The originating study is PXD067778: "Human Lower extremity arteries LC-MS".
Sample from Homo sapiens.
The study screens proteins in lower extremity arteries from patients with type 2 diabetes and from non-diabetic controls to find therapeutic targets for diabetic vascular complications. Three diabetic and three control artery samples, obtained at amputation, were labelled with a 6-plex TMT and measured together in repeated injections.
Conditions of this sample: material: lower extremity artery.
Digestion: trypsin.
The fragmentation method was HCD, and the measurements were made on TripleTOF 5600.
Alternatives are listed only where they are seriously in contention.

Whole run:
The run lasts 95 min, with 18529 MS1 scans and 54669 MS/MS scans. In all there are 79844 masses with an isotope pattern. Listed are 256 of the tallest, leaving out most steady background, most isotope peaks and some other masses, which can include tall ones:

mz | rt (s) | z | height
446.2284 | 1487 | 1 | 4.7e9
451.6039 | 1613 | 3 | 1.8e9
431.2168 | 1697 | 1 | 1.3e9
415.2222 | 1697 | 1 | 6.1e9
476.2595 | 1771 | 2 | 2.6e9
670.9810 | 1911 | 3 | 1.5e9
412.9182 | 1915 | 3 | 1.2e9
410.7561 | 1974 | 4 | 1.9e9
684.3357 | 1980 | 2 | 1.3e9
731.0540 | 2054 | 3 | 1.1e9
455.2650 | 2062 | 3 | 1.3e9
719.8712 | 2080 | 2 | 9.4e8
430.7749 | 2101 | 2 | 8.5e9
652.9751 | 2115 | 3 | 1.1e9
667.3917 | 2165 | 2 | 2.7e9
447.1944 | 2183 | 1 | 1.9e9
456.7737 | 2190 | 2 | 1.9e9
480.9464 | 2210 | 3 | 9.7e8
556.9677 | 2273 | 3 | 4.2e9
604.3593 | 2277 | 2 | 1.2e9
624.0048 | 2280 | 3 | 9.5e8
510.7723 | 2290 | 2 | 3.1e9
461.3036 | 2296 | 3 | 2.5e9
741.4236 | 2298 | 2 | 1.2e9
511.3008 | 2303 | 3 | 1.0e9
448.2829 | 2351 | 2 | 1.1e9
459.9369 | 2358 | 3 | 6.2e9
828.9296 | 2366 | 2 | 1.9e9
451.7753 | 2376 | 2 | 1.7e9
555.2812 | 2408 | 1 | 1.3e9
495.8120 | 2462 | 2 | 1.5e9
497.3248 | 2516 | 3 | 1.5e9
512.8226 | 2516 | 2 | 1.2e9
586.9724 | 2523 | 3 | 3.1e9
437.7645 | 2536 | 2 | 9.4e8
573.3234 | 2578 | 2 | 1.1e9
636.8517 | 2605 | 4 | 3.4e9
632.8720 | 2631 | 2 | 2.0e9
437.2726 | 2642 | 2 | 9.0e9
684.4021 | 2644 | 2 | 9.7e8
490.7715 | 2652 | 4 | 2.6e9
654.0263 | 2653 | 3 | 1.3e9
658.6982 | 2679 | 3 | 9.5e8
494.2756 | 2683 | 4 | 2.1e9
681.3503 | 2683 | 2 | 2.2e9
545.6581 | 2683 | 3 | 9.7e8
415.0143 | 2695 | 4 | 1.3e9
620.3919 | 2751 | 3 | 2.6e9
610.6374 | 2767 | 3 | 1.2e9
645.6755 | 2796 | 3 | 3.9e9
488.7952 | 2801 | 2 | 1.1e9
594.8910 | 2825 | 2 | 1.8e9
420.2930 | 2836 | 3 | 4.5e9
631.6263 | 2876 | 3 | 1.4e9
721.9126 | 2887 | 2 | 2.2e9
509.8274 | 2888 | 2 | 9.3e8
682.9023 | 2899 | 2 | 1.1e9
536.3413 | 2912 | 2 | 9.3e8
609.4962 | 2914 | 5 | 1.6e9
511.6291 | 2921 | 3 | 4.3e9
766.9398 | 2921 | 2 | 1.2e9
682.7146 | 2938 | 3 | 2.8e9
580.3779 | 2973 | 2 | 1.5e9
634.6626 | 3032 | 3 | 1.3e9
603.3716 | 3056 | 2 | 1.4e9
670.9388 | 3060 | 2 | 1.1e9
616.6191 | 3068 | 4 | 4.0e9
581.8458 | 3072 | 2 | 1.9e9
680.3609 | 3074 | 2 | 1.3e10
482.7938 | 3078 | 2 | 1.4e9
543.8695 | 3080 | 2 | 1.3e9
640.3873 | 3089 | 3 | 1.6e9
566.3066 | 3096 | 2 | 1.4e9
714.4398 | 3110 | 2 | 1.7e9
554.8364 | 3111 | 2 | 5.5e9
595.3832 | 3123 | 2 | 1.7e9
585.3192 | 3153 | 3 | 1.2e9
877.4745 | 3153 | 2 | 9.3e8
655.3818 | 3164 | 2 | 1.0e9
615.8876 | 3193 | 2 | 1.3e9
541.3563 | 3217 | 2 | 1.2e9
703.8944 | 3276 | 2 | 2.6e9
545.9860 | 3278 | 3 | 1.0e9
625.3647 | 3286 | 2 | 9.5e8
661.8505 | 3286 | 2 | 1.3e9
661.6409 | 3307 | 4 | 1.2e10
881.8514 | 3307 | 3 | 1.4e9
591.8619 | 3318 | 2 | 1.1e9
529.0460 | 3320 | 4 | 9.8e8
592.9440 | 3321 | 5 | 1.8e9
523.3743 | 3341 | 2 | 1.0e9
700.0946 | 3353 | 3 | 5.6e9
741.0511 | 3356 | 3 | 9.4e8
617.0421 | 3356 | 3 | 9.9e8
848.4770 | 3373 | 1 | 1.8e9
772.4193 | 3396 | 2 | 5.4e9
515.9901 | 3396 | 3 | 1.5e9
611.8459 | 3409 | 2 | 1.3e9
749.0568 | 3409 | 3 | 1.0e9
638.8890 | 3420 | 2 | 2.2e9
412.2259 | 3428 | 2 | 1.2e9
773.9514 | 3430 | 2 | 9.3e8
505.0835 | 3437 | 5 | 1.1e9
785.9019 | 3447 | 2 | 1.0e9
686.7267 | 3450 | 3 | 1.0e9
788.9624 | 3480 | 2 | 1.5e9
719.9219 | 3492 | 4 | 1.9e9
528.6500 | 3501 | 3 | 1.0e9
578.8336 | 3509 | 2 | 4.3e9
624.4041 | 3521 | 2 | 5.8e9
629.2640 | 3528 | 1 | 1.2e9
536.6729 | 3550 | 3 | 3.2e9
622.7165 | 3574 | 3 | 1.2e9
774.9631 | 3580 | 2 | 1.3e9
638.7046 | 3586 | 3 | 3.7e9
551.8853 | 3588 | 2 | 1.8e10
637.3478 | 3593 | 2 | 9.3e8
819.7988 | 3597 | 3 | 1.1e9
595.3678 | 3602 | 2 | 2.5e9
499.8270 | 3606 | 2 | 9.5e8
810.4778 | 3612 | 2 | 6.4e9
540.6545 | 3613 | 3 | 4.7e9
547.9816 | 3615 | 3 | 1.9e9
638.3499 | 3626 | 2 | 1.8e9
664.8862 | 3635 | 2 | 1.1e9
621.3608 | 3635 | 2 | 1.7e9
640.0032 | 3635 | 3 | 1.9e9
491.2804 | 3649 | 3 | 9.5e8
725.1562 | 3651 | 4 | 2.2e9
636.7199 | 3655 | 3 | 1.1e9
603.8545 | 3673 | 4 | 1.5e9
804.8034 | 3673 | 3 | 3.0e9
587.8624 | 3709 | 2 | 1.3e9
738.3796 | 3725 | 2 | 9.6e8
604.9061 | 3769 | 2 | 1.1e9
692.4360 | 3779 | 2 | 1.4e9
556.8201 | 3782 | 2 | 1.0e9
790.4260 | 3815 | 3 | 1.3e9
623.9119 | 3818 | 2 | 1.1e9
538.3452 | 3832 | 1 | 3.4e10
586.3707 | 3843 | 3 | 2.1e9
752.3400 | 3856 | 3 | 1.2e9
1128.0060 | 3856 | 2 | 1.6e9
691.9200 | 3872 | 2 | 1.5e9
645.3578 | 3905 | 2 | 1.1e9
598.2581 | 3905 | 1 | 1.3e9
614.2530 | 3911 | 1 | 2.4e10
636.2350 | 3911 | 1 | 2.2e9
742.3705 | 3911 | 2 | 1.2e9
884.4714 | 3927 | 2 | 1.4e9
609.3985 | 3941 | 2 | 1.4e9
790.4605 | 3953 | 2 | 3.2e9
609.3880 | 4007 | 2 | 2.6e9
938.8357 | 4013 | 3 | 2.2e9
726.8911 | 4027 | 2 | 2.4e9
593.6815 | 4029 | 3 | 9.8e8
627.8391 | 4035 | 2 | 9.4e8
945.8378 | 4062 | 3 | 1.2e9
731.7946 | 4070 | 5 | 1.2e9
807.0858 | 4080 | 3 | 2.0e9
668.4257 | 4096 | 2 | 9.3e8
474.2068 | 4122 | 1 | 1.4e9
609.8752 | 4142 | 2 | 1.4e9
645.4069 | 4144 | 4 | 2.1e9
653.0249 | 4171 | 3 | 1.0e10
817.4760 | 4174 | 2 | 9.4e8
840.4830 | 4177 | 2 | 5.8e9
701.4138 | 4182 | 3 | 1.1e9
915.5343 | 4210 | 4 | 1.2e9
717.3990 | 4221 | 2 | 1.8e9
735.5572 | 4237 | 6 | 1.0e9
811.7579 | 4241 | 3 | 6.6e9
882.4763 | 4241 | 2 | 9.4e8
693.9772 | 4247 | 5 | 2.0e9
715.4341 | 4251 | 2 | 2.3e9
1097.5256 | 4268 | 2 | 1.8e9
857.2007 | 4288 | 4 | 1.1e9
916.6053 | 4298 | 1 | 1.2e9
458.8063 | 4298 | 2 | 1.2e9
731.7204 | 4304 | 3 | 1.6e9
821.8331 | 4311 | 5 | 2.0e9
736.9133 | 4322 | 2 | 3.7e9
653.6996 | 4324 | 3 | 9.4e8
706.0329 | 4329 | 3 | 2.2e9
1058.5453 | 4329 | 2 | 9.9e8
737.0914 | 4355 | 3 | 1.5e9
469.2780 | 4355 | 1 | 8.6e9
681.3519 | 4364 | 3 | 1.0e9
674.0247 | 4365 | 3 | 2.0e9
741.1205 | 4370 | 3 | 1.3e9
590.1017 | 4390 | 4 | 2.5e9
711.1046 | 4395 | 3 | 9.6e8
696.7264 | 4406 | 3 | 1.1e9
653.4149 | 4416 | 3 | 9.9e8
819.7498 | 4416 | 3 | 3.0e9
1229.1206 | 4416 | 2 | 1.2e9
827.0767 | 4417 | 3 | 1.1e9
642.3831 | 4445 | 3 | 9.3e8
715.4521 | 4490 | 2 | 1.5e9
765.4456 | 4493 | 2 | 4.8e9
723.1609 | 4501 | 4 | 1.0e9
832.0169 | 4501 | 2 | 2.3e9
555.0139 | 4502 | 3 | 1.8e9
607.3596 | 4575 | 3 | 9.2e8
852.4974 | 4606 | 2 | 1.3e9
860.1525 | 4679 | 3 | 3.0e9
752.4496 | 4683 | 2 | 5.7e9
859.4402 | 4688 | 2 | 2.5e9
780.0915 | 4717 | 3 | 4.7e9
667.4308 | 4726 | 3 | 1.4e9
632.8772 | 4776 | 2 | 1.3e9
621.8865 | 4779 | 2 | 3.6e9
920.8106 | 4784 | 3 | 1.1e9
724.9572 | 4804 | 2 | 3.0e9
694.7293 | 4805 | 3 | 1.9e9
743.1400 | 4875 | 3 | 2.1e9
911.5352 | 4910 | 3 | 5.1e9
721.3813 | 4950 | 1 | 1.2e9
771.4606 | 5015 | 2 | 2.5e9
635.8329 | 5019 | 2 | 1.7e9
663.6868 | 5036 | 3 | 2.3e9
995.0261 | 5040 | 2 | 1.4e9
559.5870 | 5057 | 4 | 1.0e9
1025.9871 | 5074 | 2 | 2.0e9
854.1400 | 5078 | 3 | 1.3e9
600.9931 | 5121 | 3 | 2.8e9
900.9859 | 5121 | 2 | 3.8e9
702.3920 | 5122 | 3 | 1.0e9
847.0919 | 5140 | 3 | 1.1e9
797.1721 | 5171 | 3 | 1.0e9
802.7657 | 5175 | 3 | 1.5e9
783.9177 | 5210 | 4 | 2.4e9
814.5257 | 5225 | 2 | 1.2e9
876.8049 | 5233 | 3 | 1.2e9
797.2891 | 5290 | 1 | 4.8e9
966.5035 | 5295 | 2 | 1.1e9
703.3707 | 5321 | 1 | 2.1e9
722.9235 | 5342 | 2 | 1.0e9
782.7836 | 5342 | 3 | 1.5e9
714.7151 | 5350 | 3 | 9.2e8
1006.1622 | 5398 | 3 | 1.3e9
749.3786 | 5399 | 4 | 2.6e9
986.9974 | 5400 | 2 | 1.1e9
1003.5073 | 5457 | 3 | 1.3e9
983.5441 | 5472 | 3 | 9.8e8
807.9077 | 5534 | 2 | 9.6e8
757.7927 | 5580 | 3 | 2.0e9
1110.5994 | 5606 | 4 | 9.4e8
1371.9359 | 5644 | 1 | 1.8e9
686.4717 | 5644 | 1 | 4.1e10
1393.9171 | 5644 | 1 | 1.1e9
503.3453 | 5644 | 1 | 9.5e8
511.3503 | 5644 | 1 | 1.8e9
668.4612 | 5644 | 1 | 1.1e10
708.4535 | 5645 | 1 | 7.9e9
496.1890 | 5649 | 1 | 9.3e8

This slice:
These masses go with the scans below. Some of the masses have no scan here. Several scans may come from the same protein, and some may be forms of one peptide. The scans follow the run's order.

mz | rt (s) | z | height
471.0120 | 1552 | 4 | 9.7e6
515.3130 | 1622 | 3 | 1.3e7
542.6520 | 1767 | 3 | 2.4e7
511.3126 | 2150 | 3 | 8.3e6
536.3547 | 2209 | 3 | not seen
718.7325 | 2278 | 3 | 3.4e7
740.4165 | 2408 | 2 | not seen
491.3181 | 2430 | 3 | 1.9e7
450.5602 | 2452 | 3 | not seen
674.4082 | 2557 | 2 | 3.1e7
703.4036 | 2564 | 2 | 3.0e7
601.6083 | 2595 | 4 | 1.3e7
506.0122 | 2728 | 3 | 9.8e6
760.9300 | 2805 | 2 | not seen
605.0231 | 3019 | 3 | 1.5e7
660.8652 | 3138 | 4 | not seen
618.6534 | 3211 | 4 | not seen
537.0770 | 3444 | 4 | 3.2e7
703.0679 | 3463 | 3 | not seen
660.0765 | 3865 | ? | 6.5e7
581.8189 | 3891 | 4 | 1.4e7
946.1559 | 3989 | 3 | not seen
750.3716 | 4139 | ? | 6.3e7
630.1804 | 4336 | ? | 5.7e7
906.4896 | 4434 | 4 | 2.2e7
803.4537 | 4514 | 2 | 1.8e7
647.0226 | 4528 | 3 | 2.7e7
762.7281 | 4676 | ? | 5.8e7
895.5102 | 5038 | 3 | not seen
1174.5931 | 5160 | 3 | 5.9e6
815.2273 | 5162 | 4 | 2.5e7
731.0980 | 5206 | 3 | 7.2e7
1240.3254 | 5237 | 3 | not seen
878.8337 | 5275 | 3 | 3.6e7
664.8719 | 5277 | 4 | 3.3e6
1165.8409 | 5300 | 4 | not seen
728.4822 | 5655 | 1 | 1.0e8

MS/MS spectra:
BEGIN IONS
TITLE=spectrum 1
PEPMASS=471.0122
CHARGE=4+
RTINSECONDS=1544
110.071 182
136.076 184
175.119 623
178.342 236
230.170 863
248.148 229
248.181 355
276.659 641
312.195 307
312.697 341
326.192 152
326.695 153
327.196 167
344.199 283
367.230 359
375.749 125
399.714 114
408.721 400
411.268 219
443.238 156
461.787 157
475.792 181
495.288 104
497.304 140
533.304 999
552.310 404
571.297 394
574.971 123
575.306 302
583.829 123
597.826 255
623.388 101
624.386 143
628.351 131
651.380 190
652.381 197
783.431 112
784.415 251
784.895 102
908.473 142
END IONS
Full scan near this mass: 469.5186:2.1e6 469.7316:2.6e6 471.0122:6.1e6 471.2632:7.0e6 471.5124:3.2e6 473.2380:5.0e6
Peak assignments: 175.119 y1 +R, 344.199 y5(2+), 408.721 y6(2+) +E, 375.749 b2(2+) +[TMT6plex]-YK[TMT6plex], 411.268 b3(2+) +A, 475.792 b4(2+) +E, 533.304 b5(2+) +D, 597.826 b6(2+) +E, 443.238 y3-NH3, 571.297 y4-NH3, 399.714 y6-H2O(2+), 136.076 imm Y, 230.170 cleaved tag
Proposed peptide: [TMT6plex]-YK[TMT6plex]AEDEVQRER
Reliability: secure
Other contenders: none
Protein: Heat shock 70 kDa protein 1A (HSPA1A, P0DMV8)

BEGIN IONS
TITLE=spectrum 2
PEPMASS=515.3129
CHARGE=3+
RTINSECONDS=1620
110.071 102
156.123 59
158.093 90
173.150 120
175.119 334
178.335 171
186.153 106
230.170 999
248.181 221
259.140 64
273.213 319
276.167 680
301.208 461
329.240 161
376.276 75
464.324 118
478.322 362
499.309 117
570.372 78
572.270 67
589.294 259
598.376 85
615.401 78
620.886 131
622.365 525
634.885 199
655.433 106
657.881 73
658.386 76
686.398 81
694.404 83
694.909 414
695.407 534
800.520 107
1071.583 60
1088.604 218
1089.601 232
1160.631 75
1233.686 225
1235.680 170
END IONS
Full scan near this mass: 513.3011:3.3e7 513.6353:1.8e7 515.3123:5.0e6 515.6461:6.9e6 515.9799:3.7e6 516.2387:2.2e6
Peak assignments: 175.119 y1 +R, 276.167 y2 +T, 589.294 y5 +PSE, 622.365 y9(2+), 301.208 b1 +[TMT6plex]-A, 499.309 b3 +PT, 598.376 b4 +V, 478.322 b5(2+) +K[TMT6plex], 634.885 b8(2+) +PSE, 158.093 y1-NH3, 259.140 y2-NH3, 572.270 y5-NH3, 273.213 a1, 655.433 int. PTVK[TMT6plex], 230.170 cleaved tag
Proposed peptide: [TMT6plex]-APTVK[TMT6plex]PSETR
Reliability: secure
Other contenders: none
Protein: Titin (TTN, Q8WZ42)

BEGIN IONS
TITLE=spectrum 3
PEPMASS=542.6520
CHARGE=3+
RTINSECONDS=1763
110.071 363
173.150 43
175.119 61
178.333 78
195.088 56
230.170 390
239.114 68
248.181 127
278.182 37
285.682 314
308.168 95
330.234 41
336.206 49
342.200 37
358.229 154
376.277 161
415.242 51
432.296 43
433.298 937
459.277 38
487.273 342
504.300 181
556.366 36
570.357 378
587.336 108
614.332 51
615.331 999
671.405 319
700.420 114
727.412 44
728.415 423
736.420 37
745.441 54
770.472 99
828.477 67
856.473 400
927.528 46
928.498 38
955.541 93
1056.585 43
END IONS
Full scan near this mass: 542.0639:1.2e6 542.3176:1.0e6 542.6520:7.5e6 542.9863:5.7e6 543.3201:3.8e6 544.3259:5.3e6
Peak assignments: 376.277 y1 +K[TMT6plex], 433.298 y2 +G, 570.357 y3 +H, 285.682 y3(2+), 671.405 y4 +T, 336.206 y4(2+), 770.472 y5 +V, 358.229 b1 +[TMT6plex]-Q, 487.273 b2 +E, 615.331 b3 +Q, 728.415 b4 +I, 856.473 b5 +Q, 955.541 b6 +V, 1056.585 b7 +T, 330.234 a1, 459.277 a2, 587.336 a3, 700.420 a4, 828.477 a5, 195.088 int. HG, 239.114 int. TH, 110.071 imm H, 230.170 cleaved tag
Proposed peptide: [TMT6plex]-QEQIQVTHGK[TMT6plex]
Reliability: secure
Other contenders: none
Protein: Titin (TTN, Q8WZ42)

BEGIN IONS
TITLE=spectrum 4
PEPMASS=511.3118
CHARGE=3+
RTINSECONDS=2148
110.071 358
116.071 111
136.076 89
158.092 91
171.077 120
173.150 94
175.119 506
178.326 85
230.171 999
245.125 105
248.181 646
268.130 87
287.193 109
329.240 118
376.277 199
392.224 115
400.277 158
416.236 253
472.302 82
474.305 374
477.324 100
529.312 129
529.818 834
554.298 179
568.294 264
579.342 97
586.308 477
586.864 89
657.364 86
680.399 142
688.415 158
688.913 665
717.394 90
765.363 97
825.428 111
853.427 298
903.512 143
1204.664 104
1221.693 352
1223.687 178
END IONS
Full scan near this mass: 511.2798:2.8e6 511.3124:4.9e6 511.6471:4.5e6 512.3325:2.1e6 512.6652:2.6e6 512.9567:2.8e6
Peak assignments: 175.119 y1 +R, 474.305 y4 +LVS, 717.394 y6 +QD, 329.240 b1 +[TMT6plex]-V, 472.302 b4(2+) +K[TMT6plex]EQ, 529.818 b5(2+) +D, 158.092 y1-NH3, 245.125 y2-NH3, 230.171 cleaved tag
Proposed peptide: [TMT6plex]-VK[TMT6plex]EQDLVSR
Reliability: secure
Other contenders: none
Protein: Titin (TTN, Q8WZ42)

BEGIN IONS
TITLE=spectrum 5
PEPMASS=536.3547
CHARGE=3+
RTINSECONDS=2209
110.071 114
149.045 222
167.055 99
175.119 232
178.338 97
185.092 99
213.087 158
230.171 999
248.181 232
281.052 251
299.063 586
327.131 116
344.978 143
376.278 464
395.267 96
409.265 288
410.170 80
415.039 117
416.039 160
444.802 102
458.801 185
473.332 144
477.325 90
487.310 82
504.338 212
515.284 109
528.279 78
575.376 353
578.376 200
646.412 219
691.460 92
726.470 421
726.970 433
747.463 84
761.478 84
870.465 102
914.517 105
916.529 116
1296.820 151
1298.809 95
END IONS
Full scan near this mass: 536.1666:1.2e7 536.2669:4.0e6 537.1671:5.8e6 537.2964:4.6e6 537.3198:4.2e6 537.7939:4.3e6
Peak assignments: 376.278 y1 +K[TMT6plex], 477.325 y2 +T, 578.376 y3 +T, 691.460 y4 +I, 409.265 b3(2+) +[TMT6plex]-TK[TMT6plex]E, 458.801 b4(2+) +V, 230.171 cleaved tag
Proposed peptide: [TMT6plex]-TK[TMT6plex]EVITTK[TMT6plex]
Reliability: probable
Other contenders: none
Protein: Titin (TTN, Q8WZ42)

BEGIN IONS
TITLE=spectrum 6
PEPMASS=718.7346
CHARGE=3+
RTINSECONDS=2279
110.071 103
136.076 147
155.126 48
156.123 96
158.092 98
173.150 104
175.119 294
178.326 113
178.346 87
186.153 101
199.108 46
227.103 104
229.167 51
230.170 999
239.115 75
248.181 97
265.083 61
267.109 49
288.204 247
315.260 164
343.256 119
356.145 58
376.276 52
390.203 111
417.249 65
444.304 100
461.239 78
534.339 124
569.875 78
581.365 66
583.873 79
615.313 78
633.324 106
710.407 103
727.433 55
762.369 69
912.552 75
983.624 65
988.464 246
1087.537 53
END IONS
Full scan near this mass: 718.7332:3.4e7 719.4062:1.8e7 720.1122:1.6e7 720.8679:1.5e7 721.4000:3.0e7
Peak assignments: 175.119 y1 +R, 288.204 y2 +L, 417.249 y3 +E, 633.324 y5 +SE, 762.369 y6 +E, 988.464 y8 +PE, 1087.537 y9 +V, 343.256 b1 +[TMT6plex]-I, 444.304 b2 +T, 581.365 b3 +H, 710.407 b4 +E, 534.339 b5(2+) +K[TMT6plex], 583.873 b6(2+) +V, 158.092 y1-NH3, 615.313 y5-H2O, 315.260 a1, 199.108 int. PE-CO, 227.103 int. PE, 239.115 int. TH, 267.109 int. HE, 356.145 int. PEE, 110.071 imm H, 230.170 cleaved tag
Proposed peptide: [TMT6plex]-ITHEK[TMT6plex]VPEESEELR
Reliability: secure
Other contenders: none
Protein: Titin (TTN, Q8WZ42)

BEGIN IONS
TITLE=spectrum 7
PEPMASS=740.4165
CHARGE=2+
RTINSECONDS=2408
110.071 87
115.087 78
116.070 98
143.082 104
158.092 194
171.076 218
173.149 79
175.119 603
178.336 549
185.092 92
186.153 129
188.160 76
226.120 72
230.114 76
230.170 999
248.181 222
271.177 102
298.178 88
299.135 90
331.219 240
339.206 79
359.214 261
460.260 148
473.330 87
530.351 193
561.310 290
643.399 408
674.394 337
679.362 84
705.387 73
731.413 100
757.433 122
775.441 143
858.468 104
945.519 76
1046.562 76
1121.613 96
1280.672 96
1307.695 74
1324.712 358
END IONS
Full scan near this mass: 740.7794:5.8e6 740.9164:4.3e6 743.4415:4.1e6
Peak assignments: 175.119 y1 +R, 705.387 y6, 1121.613 y10, 359.214 b1 +[TMT6plex]-E, 460.260 b2 +T, 561.310 b3 +T, 674.394 b4 +L, 775.441 b5 +T, 158.092 y1-NH3, 271.177 y2-NH3, 757.433 b5-H2O, 858.468 b6-H2O, 945.519 b7-H2O, 1046.562 b8-H2O, 331.219 a1, 731.413 prec-H2O(2+), 230.114 int. TQ, 230.170 cleaved tag
Proposed peptide: [TMT6plex]-ETTLTTSTQIR
Reliability: secure
Other contenders: none
Protein: Titin (TTN, Q8WZ42)

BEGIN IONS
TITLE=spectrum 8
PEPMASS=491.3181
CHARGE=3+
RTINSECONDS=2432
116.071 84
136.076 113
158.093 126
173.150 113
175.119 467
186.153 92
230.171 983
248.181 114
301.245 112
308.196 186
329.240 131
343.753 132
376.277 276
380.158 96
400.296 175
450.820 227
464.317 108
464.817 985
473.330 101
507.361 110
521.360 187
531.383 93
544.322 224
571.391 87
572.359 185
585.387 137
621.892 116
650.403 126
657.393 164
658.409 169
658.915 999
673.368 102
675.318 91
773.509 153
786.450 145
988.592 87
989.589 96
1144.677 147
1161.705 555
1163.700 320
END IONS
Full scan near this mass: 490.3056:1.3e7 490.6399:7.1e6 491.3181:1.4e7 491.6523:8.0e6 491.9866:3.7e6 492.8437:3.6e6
Peak assignments: 175.119 y1 +R, 544.322 y4 +IQQ, 673.368 y5 +E, 786.450 y6 +L, 572.359 y7(2+) +K[TMT6plex], 329.240 b1 +[TMT6plex]-V, 343.753 b2(2+) +K[TMT6plex], 400.296 b3(2+) +L, 464.817 b4(2+) +E, 521.360 b5(2+) +I, 585.387 b6(2+) +Q, 158.093 y1-NH3, 301.245 a1, 230.171 cleaved tag
Proposed peptide: [TMT6plex]-VK[TMT6plex]LEIQQR
Reliability: secure
Other contenders: none
Protein: Titin (TTN, Q8WZ42)

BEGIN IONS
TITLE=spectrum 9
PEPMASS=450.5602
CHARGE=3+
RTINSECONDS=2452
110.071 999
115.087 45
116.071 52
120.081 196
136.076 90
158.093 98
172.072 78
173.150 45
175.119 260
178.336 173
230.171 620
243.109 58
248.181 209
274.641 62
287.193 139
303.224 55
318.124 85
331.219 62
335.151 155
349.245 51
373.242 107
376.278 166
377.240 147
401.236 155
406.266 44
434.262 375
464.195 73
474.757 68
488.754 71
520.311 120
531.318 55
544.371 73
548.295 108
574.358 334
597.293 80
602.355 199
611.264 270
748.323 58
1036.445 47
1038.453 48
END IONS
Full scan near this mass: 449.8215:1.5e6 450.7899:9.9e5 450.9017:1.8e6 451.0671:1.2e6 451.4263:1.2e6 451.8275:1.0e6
Peak assignments: 175.119 y1 +R, 335.151 y2 +C[Carbamidomethyl], 464.195 y3 +E, 611.264 y4 +F, 748.323 y5 +H, 377.240 b1 +[TMT6plex]-F, 434.262 b2 +G, 531.318 b3 +P, 602.355 b4 +A, 158.093 y1-NH3, 318.124 y2-NH3, 349.245 a1, 406.266 a2, 574.358 a4, 110.071 imm H, 120.081 imm F, 230.171 cleaved tag
Proposed peptide: [TMT6plex]-FGPAHFEC[Carbamidomethyl]R
Reliability: secure
Other contenders: none
Protein: Titin (TTN, Q8WZ42)

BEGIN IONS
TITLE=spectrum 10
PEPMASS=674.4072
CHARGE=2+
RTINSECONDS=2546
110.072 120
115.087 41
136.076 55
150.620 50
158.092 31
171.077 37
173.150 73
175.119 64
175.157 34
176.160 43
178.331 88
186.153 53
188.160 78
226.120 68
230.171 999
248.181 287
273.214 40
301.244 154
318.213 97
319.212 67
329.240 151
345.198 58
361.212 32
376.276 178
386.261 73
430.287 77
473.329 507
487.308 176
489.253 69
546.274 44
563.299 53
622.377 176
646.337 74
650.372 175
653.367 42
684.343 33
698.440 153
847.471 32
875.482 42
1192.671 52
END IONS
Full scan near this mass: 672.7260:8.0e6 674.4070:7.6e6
Peak assignments: 376.276 y1 +K[TMT6plex], 473.329 y2 +P, 698.440 y4 +PQ, 329.240 b1 +[TMT6plex]-V, 430.287 b2 +T, 487.308 b3 +G, 650.372 b4 +Y, 875.482 b6 +PQ, 301.244 a1, 622.377 a4, 136.076 imm Y, 230.171 cleaved tag
Proposed peptide: [TMT6plex]-VTGYPQPK[TMT6plex]
Reliability: secure
Other contenders: none
Protein: Titin (TTN, Q8WZ42)

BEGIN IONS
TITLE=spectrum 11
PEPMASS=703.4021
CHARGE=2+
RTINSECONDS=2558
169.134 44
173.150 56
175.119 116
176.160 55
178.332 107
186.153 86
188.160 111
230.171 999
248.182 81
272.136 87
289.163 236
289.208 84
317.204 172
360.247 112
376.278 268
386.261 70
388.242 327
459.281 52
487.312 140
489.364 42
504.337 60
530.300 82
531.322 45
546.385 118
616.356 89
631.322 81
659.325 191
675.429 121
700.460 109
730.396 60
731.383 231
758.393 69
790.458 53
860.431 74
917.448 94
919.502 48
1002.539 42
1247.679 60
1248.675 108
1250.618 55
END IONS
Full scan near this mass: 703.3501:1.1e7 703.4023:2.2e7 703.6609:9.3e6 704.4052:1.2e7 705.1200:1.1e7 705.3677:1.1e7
Peak assignments: 376.278 y1 +K[TMT6plex], 489.364 y2 +L, 546.385 y3 +G, 675.429 y4 +E, 790.458 y5 +D, 919.502 y6 +E, 317.204 b1 +[TMT6plex]-S, 388.242 b2 +A, 487.312 b3 +V, 616.356 b4 +E, 731.383 b5 +D, 860.431 b6 +E, 917.448 b7 +G, 289.208 a1, 360.247 a2, 230.171 cleaved tag
Proposed peptide: [TMT6plex]-SAVEDEGLK[TMT6plex]
Reliability: secure
Other contenders: none
Protein: Heat shock 70 kDa protein 1A (HSPA1A, P0DMV8)

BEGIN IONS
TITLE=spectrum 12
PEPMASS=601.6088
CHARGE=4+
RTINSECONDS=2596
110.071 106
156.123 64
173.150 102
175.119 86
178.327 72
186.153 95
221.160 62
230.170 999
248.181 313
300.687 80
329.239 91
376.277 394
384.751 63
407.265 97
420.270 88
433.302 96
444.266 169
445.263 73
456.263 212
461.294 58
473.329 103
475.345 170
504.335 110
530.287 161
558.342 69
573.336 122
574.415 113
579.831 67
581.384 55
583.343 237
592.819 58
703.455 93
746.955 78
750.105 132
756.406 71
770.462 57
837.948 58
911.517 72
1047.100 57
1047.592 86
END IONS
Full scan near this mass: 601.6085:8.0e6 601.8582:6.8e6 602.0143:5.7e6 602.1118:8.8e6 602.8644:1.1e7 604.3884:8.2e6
Peak assignments: 376.277 y1 +K[TMT6plex], 475.345 y2 +V, 574.415 y3 +V, 703.455 y4 +E, 581.384 y6(2+) +TK[TMT6plex], 746.955 y9(2+) +TTE, 329.239 b1 +[TMT6plex]-V, 444.266 b2 +D, 300.687 b3(2+) +R, 911.517 b6 +PVD, 456.263 b6(2+), 583.343 b3-NH3, 230.170 cleaved tag
Proposed peptide: [TMT6plex]-VDRPVDTTETK[TMT6plex]EVVK[TMT6plex]
Reliability: secure
Other contenders: none
Protein: Titin (TTN, Q8WZ42)

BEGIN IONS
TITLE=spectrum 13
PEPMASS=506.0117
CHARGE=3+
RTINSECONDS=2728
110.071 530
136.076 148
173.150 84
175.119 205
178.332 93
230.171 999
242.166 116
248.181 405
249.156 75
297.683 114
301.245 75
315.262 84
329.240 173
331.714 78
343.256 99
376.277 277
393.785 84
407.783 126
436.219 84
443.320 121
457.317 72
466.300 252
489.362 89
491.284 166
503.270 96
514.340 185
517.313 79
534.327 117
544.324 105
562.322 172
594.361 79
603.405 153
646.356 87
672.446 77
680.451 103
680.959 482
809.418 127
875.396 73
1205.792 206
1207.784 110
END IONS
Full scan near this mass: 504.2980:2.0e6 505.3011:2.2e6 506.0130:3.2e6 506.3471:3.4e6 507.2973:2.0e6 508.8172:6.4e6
Peak assignments: 376.277 y1 +K[TMT6plex], 489.362 y2 +I, 603.405 y3 +N, 343.256 b1 +[TMT6plex]-L, 407.783 b3(2+) +K[TMT6plex]N, 457.317 b4(2+) +V, 514.340 b5(2+) +N, 315.262 a1, 230.171 cleaved tag
Proposed peptide: [TMT6plex]-LK[TMT6plex]NVNIK[TMT6plex]
Reliability: secure
Other contenders: none
Protein: Titin (TTN, Q8WZ42)

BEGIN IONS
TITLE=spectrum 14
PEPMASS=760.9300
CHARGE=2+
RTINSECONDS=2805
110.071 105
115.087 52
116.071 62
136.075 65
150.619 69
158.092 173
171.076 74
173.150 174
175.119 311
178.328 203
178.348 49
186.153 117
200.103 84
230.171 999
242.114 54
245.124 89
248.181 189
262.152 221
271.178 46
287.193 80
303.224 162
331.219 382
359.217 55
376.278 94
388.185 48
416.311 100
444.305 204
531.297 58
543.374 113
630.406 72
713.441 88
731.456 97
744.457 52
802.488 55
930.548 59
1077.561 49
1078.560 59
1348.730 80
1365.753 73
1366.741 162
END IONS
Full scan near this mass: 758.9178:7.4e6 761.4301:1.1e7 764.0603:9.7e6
Peak assignments: 175.119 y1 +R, 262.152 y2 +S, 1077.561 y10, 331.219 b1 +[TMT6plex]-T, 444.305 b2 +I, 543.374 b3 +V, 630.406 b4 +S, 731.456 b5 +T, 802.488 b6 +A, 930.548 b7 +Q, 158.092 y1-NH3, 245.124 y2-NH3, 713.441 b5-H2O, 303.224 a1, 416.311 a2, 200.103 int. AQ, 388.185 int. STAQ, 230.171 cleaved tag, 1078.560 y10 iso1
Proposed peptide: [TMT6plex]-TIVSTAQISESR
Reliability: secure
Other contenders: none
Protein: Titin (TTN, Q8WZ42)

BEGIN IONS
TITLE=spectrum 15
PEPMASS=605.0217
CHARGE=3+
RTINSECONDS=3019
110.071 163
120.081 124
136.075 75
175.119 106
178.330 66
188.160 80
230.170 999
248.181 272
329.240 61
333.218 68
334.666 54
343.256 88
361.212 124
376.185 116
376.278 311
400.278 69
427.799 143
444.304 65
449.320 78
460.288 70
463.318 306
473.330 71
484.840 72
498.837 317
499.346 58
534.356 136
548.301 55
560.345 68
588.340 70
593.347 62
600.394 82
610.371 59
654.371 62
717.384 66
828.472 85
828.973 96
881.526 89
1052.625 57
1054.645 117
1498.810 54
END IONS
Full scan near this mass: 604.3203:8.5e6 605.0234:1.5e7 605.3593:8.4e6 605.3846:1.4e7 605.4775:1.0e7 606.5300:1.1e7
Peak assignments: 376.278 y1 +K[TMT6plex], 361.212 b1 +[TMT6plex]-M, 588.340 b3 +VQ, 717.384 b4 +E, 333.218 a1, 560.345 a3, 136.075 imm Y, 230.170 cleaved tag
Proposed peptide: [TMT6plex]-MVQEAEK[TMT6plex]YK[TMT6plex]
Reliability: secure
Other contenders: none
Protein: Heat shock 70 kDa protein 1A (HSPA1A, P0DMV8) (or a close relative)

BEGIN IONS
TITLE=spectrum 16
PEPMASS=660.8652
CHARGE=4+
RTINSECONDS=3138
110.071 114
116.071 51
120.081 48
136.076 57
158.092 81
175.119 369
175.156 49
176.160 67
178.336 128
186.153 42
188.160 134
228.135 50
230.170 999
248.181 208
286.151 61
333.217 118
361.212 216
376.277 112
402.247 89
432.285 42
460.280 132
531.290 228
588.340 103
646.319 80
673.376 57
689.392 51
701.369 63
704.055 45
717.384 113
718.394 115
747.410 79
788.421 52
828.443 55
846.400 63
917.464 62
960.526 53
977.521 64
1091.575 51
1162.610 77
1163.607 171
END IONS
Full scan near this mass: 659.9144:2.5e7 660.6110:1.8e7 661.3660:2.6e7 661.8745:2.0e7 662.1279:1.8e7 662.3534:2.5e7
Against scan 15, the neutral mass is about 827.39 Da heavier. Shared peaks include scan 15's b1, b3 and b4.
Peak assignments: 175.119 y1 +R, 402.247 y3 +VQ, 531.290 y4 +E, 646.319 y5 +D, 846.400 y7 +AE, 361.212 b1 +[TMT6plex]-M, 460.280 b2 +V, 588.340 b3 +Q, 717.384 b4 +E, 788.421 b5 +A, 917.464 b6 +E, 704.055 b12(3+), 158.092 y1-NH3, 286.151 y2-NH3, 333.217 a1, 432.285 a2, 689.392 a4, 228.135 int. VQ, 673.376 int. K[TMT6plex]AED, 136.076 imm Y, 230.170 cleaved tag
Proposed peptide: [TMT6plex]-MVQEAEK[TMT6plex]YK[TMT6plex]AEDEVQR
Reliability: secure
Other contenders: none
Protein: Heat shock 70 kDa protein 1A (HSPA1A, P0DMV8)

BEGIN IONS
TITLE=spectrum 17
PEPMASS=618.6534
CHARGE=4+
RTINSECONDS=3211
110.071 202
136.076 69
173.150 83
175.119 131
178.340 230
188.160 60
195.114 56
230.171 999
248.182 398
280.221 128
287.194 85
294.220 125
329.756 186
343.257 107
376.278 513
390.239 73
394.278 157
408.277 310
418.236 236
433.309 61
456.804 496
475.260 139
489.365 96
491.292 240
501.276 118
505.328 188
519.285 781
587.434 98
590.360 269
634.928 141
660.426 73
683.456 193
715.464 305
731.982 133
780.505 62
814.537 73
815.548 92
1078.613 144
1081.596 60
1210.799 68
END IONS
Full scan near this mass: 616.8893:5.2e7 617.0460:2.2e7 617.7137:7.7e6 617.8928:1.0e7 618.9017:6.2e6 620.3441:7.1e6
Peak assignments: 376.278 y1 +K[TMT6plex], 489.365 y2 +I, 715.464 y4 +PE, 814.537 y5 +V, 634.928 y7(2+) +PK[TMT6plex], 683.456 y8(2+) +P, 731.982 y9(2+) +P, 780.505 y10(2+) +P, 587.434 b1 +[TMT6plex]-K[TMT6plex], 294.220 b1(2+), 815.548 b3 +VE, 408.277 b3(2+), 456.804 b4(2+) +P, 505.328 b5(2+) +P, 230.171 cleaved tag
Proposed peptide: [TMT6plex]-K[TMT6plex]VEPPPPPK[TMT6plex]VPEIK[TMT6plex]
Reliability: secure
Other contenders: none
Protein: a variant or close relative of Titin (TTN, Q8WZ42)

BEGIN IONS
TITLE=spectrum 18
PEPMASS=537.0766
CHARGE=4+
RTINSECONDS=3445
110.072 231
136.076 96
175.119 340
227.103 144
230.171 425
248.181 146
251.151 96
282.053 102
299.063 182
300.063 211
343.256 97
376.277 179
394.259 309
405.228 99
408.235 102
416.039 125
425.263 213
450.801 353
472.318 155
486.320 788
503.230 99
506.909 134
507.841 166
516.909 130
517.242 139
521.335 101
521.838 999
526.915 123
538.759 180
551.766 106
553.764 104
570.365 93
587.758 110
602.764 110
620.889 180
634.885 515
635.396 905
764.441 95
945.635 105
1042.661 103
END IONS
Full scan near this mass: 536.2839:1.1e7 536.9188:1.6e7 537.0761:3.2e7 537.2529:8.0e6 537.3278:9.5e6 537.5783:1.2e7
Peak assignments: 175.119 y1 +R, 425.263 y3 +HL, 635.396 y5 +PL, 764.441 y6 +E, 394.259 b3(2+) +[TMT6plex]-AK[TMT6plex]E, 450.801 b4(2+) +I, 486.320 b5(2+) +A, 1042.661 b6 +A, 521.838 b6(2+), 570.365 b7(2+) +P, 634.885 b8(2+) +E, 408.235 y3-NH3, 227.103 int. PE, 251.151 int. LH, 110.072 imm H, 230.171 cleaved tag
Proposed peptide: [TMT6plex]-AK[TMT6plex]EIAAPELEPLHLR
Reliability: secure
Other contenders: none
Protein: Titin (TTN, Q8WZ42)

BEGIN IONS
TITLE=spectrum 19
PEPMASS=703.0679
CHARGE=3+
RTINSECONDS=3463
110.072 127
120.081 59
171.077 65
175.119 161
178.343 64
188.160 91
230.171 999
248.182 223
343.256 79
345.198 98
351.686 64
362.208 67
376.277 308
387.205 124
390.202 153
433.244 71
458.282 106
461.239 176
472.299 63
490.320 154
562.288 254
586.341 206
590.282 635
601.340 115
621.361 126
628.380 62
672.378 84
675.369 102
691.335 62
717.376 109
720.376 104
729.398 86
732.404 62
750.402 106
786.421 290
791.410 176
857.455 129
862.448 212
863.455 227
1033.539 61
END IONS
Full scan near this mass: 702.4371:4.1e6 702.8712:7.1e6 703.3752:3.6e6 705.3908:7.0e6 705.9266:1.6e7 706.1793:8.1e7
Peak assignments: 376.277 y1 +K[TMT6plex], 717.376 b6, 230.171 cleaved tag
Proposed peptide: [TMT6plex]-ATNGSGQATSTAELLVK[TMT6plex] isolated at M+1
Reliability: uncertain
Other contenders: none
Protein: Titin (TTN, Q8WZ42), if the peptide is right

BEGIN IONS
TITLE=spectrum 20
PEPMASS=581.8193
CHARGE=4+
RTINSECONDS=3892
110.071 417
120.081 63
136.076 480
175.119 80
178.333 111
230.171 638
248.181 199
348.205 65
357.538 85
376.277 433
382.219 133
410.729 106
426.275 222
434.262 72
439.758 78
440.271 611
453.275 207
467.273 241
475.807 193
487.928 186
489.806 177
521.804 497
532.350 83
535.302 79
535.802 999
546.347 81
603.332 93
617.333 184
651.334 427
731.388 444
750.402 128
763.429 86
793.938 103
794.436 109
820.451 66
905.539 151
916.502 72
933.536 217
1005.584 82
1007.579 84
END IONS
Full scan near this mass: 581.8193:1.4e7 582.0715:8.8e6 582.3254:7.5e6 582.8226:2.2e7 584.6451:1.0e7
Peak assignments: 376.277 y1 +K[TMT6plex], 651.334 y3 +DC[Carbamidomethyl], 750.402 y4 +V, 763.429 b4, 382.219 b4(2+), 820.451 b5 +G, 410.729 b5(2+), 933.536 b6 +I, 467.273 b6(2+), 535.802 b7(2+) +H, 357.538 b7(3+), 617.333 b8(2+) +Y, 731.388 b10(2+) +LD, 487.928 b10(3+), 916.502 b6-NH3, 905.539 a6, 110.071 imm H, 136.076 imm Y, 230.171 cleaved tag
Proposed peptide: [TMT6plex]-VRYDGIHYLDIVDC[Carbamidomethyl]K[TMT6plex]
Reliability: secure
Other contenders: none
Protein: Titin (TTN, Q8WZ42)

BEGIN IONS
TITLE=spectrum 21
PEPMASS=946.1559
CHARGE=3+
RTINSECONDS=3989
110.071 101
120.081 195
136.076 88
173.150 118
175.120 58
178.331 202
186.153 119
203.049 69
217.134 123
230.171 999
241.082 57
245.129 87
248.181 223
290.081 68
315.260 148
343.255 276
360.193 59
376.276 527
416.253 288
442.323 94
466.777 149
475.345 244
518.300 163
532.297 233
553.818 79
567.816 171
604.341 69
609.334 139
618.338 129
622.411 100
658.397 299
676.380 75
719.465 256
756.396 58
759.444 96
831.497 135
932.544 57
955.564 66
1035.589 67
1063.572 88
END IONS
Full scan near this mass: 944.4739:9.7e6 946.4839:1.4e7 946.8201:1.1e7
Peak assignments: 376.276 y1 +K[TMT6plex], 475.345 y2 +V, 622.411 y3 +F, 719.465 y4 +P, 831.497 b3 +[TMT6plex]-EK[TMT6plex]D, 416.253 b3(2+), 932.544 b4 +T, 466.777 b4(2+), 532.297 b5(2+) +M, 567.816 b6(2+) +A, 618.338 b7(2+) +T, 756.396 b9(2+) +FE, 609.334 b7-H2O(2+), 217.134 int. PF-CO, 245.129 int. PF, 290.081 int. EC[Carbamidomethyl], 120.081 imm F, 230.171 cleaved tag
Proposed peptide: [TMT6plex]-EK[TMT6plex]DTMATFEC[Carbamidomethyl]ETSEPFVK[TMT6plex]
Reliability: secure
Other contenders: none
Protein: Titin (TTN, Q8WZ42)

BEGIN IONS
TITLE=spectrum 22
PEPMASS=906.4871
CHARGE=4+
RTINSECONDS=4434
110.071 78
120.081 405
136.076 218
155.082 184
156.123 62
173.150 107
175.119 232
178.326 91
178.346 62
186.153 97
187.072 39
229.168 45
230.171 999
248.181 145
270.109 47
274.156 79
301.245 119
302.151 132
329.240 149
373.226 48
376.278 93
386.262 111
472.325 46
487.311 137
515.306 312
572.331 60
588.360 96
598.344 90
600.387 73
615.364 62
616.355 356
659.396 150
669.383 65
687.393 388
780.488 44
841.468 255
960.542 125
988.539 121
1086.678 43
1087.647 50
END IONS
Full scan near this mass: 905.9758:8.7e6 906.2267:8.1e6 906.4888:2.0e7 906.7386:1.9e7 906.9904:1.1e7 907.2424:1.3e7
Peak assignments: 175.119 y1 +R, 472.325 y4 +ALI, 600.387 y5 +Q, 1086.678 y7 +K[TMT6plex]E, 329.240 b1 +[TMT6plex]-V, 386.262 b2 +G, 515.306 b3 +E, 616.355 b4 +T, 687.393 b5 +A, 841.468 b7 +PG, 988.539 b8 +F, 598.344 b4-H2O, 669.383 b5-H2O, 301.245 a1, 487.311 a3, 588.360 a4, 659.396 a5, 960.542 a8, 155.082 int. PG, 187.072 int. GE, 302.151 int. PGF, 120.081 imm F, 136.076 imm Y, 230.171 cleaved tag
Proposed peptide: [TMT6plex]-VGETAPGFVYSEYEK[TMT6plex]EYEK[TMT6plex]EQALIR
Reliability: probable
Other contenders: none
Protein: Titin (TTN, Q8WZ42)

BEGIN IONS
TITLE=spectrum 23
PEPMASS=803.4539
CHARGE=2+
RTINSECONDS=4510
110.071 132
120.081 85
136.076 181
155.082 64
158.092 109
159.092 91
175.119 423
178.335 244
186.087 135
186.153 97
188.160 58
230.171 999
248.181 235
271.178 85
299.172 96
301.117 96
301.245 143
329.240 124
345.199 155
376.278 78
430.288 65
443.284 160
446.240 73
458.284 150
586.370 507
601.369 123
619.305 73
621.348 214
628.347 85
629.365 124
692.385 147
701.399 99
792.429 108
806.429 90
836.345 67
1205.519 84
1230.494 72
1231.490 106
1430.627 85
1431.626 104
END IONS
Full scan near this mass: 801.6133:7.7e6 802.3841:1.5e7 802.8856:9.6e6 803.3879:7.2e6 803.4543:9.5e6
Peak assignments: 175.119 y1 +R, 586.370 y5, 701.399 y6 +N[Deamidated], 329.240 b1 +[TMT6plex]-V, 443.284 b2 +N, 629.365 b3 +W, 792.429 b4 +Y, 158.092 y1-NH3, 271.178 y2-NH3, 301.245 a1, 601.369 a3, 299.172 int. GQL, 301.117 int. N[Deamidated]GQ, 136.076 imm Y, 159.092 imm W, 230.171 cleaved tag
Proposed peptide: [TMT6plex]-VNWYLN[Deamidated]GQLIR
Reliability: secure
Other contenders: none
Protein: Titin (TTN, Q8WZ42)

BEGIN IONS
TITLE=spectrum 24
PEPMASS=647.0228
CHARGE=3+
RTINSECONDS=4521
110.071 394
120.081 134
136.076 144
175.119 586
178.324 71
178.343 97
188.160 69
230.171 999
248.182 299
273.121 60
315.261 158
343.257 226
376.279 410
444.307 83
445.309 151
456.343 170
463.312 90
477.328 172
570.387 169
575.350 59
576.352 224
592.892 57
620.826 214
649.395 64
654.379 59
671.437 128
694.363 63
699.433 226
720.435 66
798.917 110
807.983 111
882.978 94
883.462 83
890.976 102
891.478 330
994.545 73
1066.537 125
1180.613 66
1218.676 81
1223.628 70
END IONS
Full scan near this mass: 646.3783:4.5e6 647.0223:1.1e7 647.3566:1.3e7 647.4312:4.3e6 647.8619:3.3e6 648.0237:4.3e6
Peak assignments: nothing assigned
Proposed peptide: none found

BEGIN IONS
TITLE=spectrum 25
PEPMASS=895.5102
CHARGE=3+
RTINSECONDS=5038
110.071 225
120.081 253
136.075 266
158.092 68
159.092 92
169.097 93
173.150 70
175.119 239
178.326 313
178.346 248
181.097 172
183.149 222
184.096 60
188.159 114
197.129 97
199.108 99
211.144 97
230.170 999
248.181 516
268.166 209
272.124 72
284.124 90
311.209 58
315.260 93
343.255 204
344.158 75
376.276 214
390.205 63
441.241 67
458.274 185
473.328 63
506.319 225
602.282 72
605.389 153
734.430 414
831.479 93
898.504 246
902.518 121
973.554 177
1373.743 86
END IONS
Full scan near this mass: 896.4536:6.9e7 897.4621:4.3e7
Peak assignments: 175.119 y1 +R, 458.274 y4 +PVS, 898.504 y8, 343.255 b1 +[TMT6plex]-L, 506.319 b2 +Y, 605.389 b3 +V, 734.430 b4 +E, 831.479 b5 +P, 902.518 b6 +A, 973.554 b7 +A, 158.092 y1-NH3, 441.241 y4-NH3, 315.260 a1, 268.166 int. PLG, 136.075 imm Y, 230.170 cleaved tag
Proposed peptide: [TMT6plex]-LYVEPAAPLGAPTYIPTLEPVSR isolated at M+1
Reliability: probable
Other contenders: none
Protein: Titin (TTN, Q8WZ42)

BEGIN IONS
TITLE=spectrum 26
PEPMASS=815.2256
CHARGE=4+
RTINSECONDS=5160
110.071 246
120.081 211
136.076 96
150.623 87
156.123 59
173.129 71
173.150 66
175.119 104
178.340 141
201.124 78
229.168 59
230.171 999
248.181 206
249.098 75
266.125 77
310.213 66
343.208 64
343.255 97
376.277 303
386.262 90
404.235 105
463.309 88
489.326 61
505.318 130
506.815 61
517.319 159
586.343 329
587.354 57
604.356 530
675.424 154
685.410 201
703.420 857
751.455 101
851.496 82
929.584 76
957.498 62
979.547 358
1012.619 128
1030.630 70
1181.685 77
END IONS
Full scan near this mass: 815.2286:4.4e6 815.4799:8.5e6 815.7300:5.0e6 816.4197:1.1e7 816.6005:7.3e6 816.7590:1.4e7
Peak assignments: 376.277 y1 +K[TMT6plex], 505.318 y2 +E, 751.455 y4 +FV, 979.547 y6 +PM, 404.235 b2 +[TMT6plex]-SS, 517.319 b3 +I, 604.356 b4 +S, 703.420 b5 +V, 929.584 b7 +IL, 1030.630 b8 +T, 587.354 y3-NH3, 586.343 b4-H2O, 685.410 b5-H2O, 1012.619 b8-H2O, 489.326 a3, 675.424 a5, 173.129 int. SI-CO, 201.124 int. SI, 266.125 int. HQ, 110.071 imm H, 120.081 imm F, 230.171 cleaved tag
Proposed peptide: [TMT6plex]-SSISVILTVEAVEHQVK[TMT6plex]PMFVEK[TMT6plex]
Reliability: probable
Other contenders: none
Protein: Titin (TTN, Q8WZ42)

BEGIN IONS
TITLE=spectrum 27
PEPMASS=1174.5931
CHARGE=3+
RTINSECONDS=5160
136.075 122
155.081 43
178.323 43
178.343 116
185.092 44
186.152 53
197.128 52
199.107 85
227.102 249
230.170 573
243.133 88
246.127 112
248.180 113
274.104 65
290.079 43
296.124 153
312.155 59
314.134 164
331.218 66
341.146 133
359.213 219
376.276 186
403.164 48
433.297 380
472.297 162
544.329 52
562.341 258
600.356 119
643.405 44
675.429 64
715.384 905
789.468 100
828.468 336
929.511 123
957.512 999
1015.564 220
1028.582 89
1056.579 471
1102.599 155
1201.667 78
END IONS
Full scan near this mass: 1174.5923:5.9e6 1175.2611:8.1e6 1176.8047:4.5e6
Peak assignments: 376.276 y1 +K[TMT6plex], 433.297 y2 +G, 562.341 y3 +E, 675.429 y4 +I, 789.468 y5 +N, 1015.564 y7 +PE, 1102.599 y8 +S, 1201.667 y9 +V, 359.213 b1 +[TMT6plex]-E, 472.297 b2 +L, 600.356 b3 +Q, 715.384 b4 +D, 828.468 b5 +I, 957.512 b6 +E, 1056.579 b7 +V, 544.329 y3-H2O, 331.218 a1, 929.511 a6, 1028.582 a7, 185.092 int. SP, 197.128 int. VP, 199.107 int. PE-CO, 227.102 int. PE, 243.133 int. IE, 274.104 int. SGE, 290.079 int. EC[Carbamidomethyl], 296.124 int. PES-H2O, 314.134 int. PES, 341.146 int. PEN, 403.164 int. LEC[Carbamidomethyl], 136.075 imm Y, 230.170 cleaved tag
Proposed peptide: [TMT6plex]-ELQDIEVPESYSGELEC[Carbamidomethyl]IVSPENIEGK[TMT6plex]
Reliability: secure
Other contenders: none
Protein: Titin (TTN, Q8WZ42)

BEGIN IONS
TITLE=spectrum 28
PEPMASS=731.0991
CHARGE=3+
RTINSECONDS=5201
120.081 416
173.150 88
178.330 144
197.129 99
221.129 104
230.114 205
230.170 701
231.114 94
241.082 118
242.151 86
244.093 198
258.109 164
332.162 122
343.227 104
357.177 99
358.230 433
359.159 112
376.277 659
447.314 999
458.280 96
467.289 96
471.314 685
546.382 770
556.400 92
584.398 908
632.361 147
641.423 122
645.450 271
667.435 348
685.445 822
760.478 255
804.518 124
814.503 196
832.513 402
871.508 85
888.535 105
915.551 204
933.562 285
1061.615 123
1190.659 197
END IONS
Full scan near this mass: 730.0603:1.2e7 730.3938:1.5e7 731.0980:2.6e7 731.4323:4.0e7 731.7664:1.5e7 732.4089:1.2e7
Peak assignments: 376.277 y1 +K[TMT6plex], 447.314 y2 +A, 546.382 y3 +V, 645.450 y4 +V, 760.478 y5 +D, 888.535 y6 +Q, 358.230 b1 +[TMT6plex]-Q, 471.314 b2 +L, 584.398 b3 +I, 685.445 b4 +T, 832.513 b5 +F, 933.562 b6 +T, 1061.615 b7 +Q, 1190.659 b8 +E, 871.508 y6-NH3, 667.435 b4-H2O, 814.503 b5-H2O, 915.551 b6-H2O, 556.400 a3, 804.518 a5, 230.114 int. TQ, 242.151 int. LQ, 244.093 int. QD, 258.109 int. QE, 357.177 int. LQD, 359.159 int. TQE, 120.081 imm F, 230.170 cleaved tag
Proposed peptide: [TMT6plex]-QLITFTQELQDVVAK[TMT6plex]
Reliability: secure
Other contenders: none
Protein: Titin (TTN, Q8WZ42)

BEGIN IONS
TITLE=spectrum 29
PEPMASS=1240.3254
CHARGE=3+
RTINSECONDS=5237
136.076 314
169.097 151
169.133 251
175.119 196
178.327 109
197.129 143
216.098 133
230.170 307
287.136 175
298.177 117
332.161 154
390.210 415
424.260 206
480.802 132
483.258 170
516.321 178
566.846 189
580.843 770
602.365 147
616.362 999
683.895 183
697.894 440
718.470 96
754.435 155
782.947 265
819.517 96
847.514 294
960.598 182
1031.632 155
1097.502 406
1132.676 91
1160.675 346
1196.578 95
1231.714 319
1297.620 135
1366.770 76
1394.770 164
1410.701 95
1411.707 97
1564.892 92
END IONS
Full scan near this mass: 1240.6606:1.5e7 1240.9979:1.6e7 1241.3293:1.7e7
Peak assignments: 175.119 y1 +R, 390.210 y3 +SQ, 1097.502 y9, 1196.578 y10 +V, 1297.620 y11 +T, 1410.701 y12 +I, 718.470 b2 +[TMT6plex]-MK[TMT6plex], 847.514 b3 +E, 424.260 b3(2+), 960.598 b4 +I, 480.802 b4(2+), 1031.632 b5 +A, 516.321 b5(2+), 1160.675 b6 +E, 580.843 b6(2+), 1231.714 b7 +A, 616.362 b7(2+), 1394.770 b8 +Y, 697.894 b8(2+), 754.435 b9(2+) +L, 1564.892 b10 +G, 782.947 b10(2+), 819.517 a3, 1132.676 a6, 169.097 int. PA, 169.133 int. PV-CO, 197.129 int. PV, 216.098 int. TN, 287.136 int. TNA, 298.177 int. PVT, 332.161 int. PAY, 483.258 int. PVTNA, 136.076 imm Y, 230.170 cleaved tag, 1411.707 y12 iso1
Proposed peptide: [TMT6plex]-MK[TMT6plex]EIAEAYLGYPVTNAVITVPAYFNDSQR
Reliability: secure
Other contenders: none
Protein: Heat shock 70 kDa protein 1A (HSPA1A, P0DMV8)

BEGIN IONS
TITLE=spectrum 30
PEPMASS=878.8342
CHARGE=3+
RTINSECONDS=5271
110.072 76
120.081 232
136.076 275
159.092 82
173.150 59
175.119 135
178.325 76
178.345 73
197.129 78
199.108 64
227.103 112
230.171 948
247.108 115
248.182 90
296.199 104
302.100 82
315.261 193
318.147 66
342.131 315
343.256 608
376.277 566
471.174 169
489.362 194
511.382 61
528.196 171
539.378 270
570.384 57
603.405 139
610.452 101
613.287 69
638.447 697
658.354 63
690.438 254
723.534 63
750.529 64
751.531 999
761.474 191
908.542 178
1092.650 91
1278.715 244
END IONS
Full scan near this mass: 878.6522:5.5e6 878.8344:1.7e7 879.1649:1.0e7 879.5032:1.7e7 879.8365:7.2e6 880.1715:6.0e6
Peak assignments: 376.277 y1 +K[TMT6plex], 489.362 y2 +I, 603.405 y3 +N, 690.438 y4 +S, 761.474 y5 +A, 908.542 y6 +F, 343.256 b1 +[TMT6plex]-I, 539.378 b3 +PV, 638.447 b4 +V, 751.531 b5 +L, 1092.650 b8 +PED, 1278.715 b10 +EG, 315.261 a1, 511.382 a3, 610.452 a4, 723.534 a5, 197.129 int. PV, 199.108 int. PE-CO, 227.103 int. PE, 296.199 int. PVV, 302.100 int. DEG, 342.131 int. PED, 471.174 int. PEDE, 528.196 int. PEDEG, 120.081 imm F, 136.076 imm Y, 230.171 cleaved tag
Proposed peptide: [TMT6plex]-IPVVLPEDEGIYTAFASNIK[TMT6plex]
Reliability: secure
Other contenders: none
Protein: Titin (TTN, Q8WZ42)

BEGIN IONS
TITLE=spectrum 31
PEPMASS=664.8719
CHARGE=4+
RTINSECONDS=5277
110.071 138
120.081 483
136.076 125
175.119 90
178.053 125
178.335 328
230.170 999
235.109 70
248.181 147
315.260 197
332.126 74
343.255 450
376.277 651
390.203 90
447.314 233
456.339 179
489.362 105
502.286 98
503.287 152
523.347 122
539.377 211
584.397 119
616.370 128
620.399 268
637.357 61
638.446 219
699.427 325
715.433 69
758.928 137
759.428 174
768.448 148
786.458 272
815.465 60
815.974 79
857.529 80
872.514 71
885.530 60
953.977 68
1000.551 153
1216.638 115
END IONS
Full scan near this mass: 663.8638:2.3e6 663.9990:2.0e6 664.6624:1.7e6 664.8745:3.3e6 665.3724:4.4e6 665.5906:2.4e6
Peak assignments: 376.277 y1 +K[TMT6plex], 489.362 y2 +I, 343.255 b1 +[TMT6plex]-I, 539.377 b3 +PV, 638.446 b4 +V, 315.260 a1, 120.081 imm F, 136.076 imm Y, 230.170 cleaved tag
Proposed peptide: [TMT6plex]-IPVVLPEDEGIYTAFASNIK[TMT6plex] with a sodium ion in place of a proton (+21.982 Da) (unlocalised)
Reliability: uncertain
Other contenders: none
Protein: Titin (TTN, Q8WZ42), if the peptide is right

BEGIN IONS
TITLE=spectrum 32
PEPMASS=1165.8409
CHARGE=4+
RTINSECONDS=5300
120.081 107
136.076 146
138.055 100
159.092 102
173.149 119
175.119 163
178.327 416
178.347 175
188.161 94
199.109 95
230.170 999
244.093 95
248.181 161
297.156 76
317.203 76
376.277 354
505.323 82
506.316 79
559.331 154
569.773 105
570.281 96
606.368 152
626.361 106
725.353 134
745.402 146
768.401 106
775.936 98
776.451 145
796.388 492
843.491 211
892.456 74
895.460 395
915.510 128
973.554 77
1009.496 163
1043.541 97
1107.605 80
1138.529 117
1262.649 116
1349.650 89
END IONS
Peak assignments: 376.277 y1 +K[TMT6plex], 505.323 y2 +E, 606.368 y3 +T, 1107.605 y8, 1043.541 y14(2+), 725.353 b4, 796.388 b5 +A, 895.460 b6 +V, 1009.496 b7 +N, 1138.529 b8 +E, 1349.650 b11-H2O, 120.081 imm F, 136.076 imm Y, 230.170 cleaved tag
Proposed peptide: [TMT6plex]-FTC[Carbamidomethyl]SAVNEAGTVSTSC[Carbamidomethyl]YLAVQVSEEFEK[TMT6plex]ETTAVTEK[TMT6plex]
Reliability: probable
Other contenders: none
Protein: Titin (TTN, Q8WZ42)

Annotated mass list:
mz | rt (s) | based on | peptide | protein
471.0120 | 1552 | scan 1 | [TMT6plex]-YK[TMT6plex]AEDEVQRER | HSPA1A
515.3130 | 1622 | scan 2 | [TMT6plex]-APTVK[TMT6plex]PSETR | TTN
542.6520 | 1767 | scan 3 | [TMT6plex]-QEQIQVTHGK[TMT6plex] | TTN
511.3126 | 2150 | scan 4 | [TMT6plex]-VK[TMT6plex]EQDLVSR | TTN
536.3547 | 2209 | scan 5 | [TMT6plex]-TK[TMT6plex]EVITTK[TMT6plex] | TTN
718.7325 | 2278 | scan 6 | [TMT6plex]-ITHEK[TMT6plex]VPEESEELR | TTN
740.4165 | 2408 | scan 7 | [TMT6plex]-ETTLTTSTQIR | TTN
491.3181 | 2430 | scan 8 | [TMT6plex]-VK[TMT6plex]LEIQQR | TTN
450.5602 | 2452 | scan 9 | [TMT6plex]-FGPAHFEC[Carbamidomethyl]R | TTN
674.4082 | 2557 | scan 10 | [TMT6plex]-VTGYPQPK[TMT6plex] | TTN
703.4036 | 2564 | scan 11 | [TMT6plex]-SAVEDEGLK[TMT6plex] | HSPA1A
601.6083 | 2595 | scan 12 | [TMT6plex]-VDRPVDTTETK[TMT6plex]EVVK[TMT6plex] | TTN
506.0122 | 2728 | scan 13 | [TMT6plex]-LK[TMT6plex]NVNIK[TMT6plex] | TTN
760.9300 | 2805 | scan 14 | [TMT6plex]-TIVSTAQISESR | TTN
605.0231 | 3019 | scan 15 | [TMT6plex]-MVQEAEK[TMT6plex]YK[TMT6plex] | HSPA1A (or a close relative)
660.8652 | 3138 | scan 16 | [TMT6plex]-MVQEAEK[TMT6plex]YK[TMT6plex]AEDEVQR | HSPA1A
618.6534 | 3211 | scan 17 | [TMT6plex]-K[TMT6plex]VEPPPPPK[TMT6plex]VPEIK[TMT6plex] | a variant or close relative of TTN
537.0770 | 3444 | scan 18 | [TMT6plex]-AK[TMT6plex]EIAAPELEPLHLR | TTN
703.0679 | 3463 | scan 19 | [TMT6plex]-ATNGSGQATSTAELLVK[TMT6plex] isolated at M+1 (uncertain) | TTN, if the peptide is right
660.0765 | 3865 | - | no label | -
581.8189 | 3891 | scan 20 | [TMT6plex]-VRYDGIHYLDIVDC[Carbamidomethyl]K[TMT6plex] | TTN
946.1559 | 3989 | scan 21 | [TMT6plex]-EK[TMT6plex]DTMATFEC[Carbamidomethyl]ETSEPFVK[TMT6plex] | TTN
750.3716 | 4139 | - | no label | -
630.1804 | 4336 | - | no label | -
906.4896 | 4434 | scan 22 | [TMT6plex]-VGETAPGFVYSEYEK[TMT6plex]EYEK[TMT6plex]EQALIR | TTN
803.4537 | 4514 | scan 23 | [TMT6plex]-VNWYLN[Deamidated]GQLIR | TTN
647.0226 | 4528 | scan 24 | no label | -
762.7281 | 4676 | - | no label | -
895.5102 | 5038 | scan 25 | [TMT6plex]-LYVEPAAPLGAPTYIPTLEPVSR isolated at M+1 | TTN
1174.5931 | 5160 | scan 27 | [TMT6plex]-ELQDIEVPESYSGELEC[Carbamidomethyl]IVSPENIEGK[TMT6plex] | TTN
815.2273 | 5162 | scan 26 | [TMT6plex]-SSISVILTVEAVEHQVK[TMT6plex]PMFVEK[TMT6plex] | TTN
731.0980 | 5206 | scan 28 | [TMT6plex]-QLITFTQELQDVVAK[TMT6plex] | TTN
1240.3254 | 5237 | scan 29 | [TMT6plex]-MK[TMT6plex]EIAEAYLGYPVTNAVITVPAYFNDSQR | HSPA1A
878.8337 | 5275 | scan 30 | [TMT6plex]-IPVVLPEDEGIYTAFASNIK[TMT6plex] | TTN
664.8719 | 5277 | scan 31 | [TMT6plex]-IPVVLPEDEGIYTAFASNIK[TMT6plex] with a sodium ion in place of a proton (+21.982 Da) (unlocalised) (only a guess) | TTN, if the peptide is right
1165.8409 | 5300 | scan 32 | [TMT6plex]-FTC[Carbamidomethyl]SAVNEAGTVSTSC[Carbamidomethyl]YLAVQVSEEFEK[TMT6plex]ETTAVTEK[TMT6plex] | TTN
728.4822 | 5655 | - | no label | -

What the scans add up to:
- Scans 1, 11, 15, 16 and 29: 5 peptides of Heat shock 70 kDa protein 1A (HSPA1A, P0DMV8). These scans cover residues 127-155, 518-535 and 551-559 of its 641 residues. 1 of the peptides could also come from a close relative.
- Scans 2, 3, 4, 5, 6, 7, 8, 9, 10, 12, 13, 14, 17, 18, 20, 21, 22, 23, 25, 26, 27, 28, 30 and 32: 24 peptides of Titin (TTN, Q8WZ42) or of its close relatives. Scans 19 and 31 may belong here too.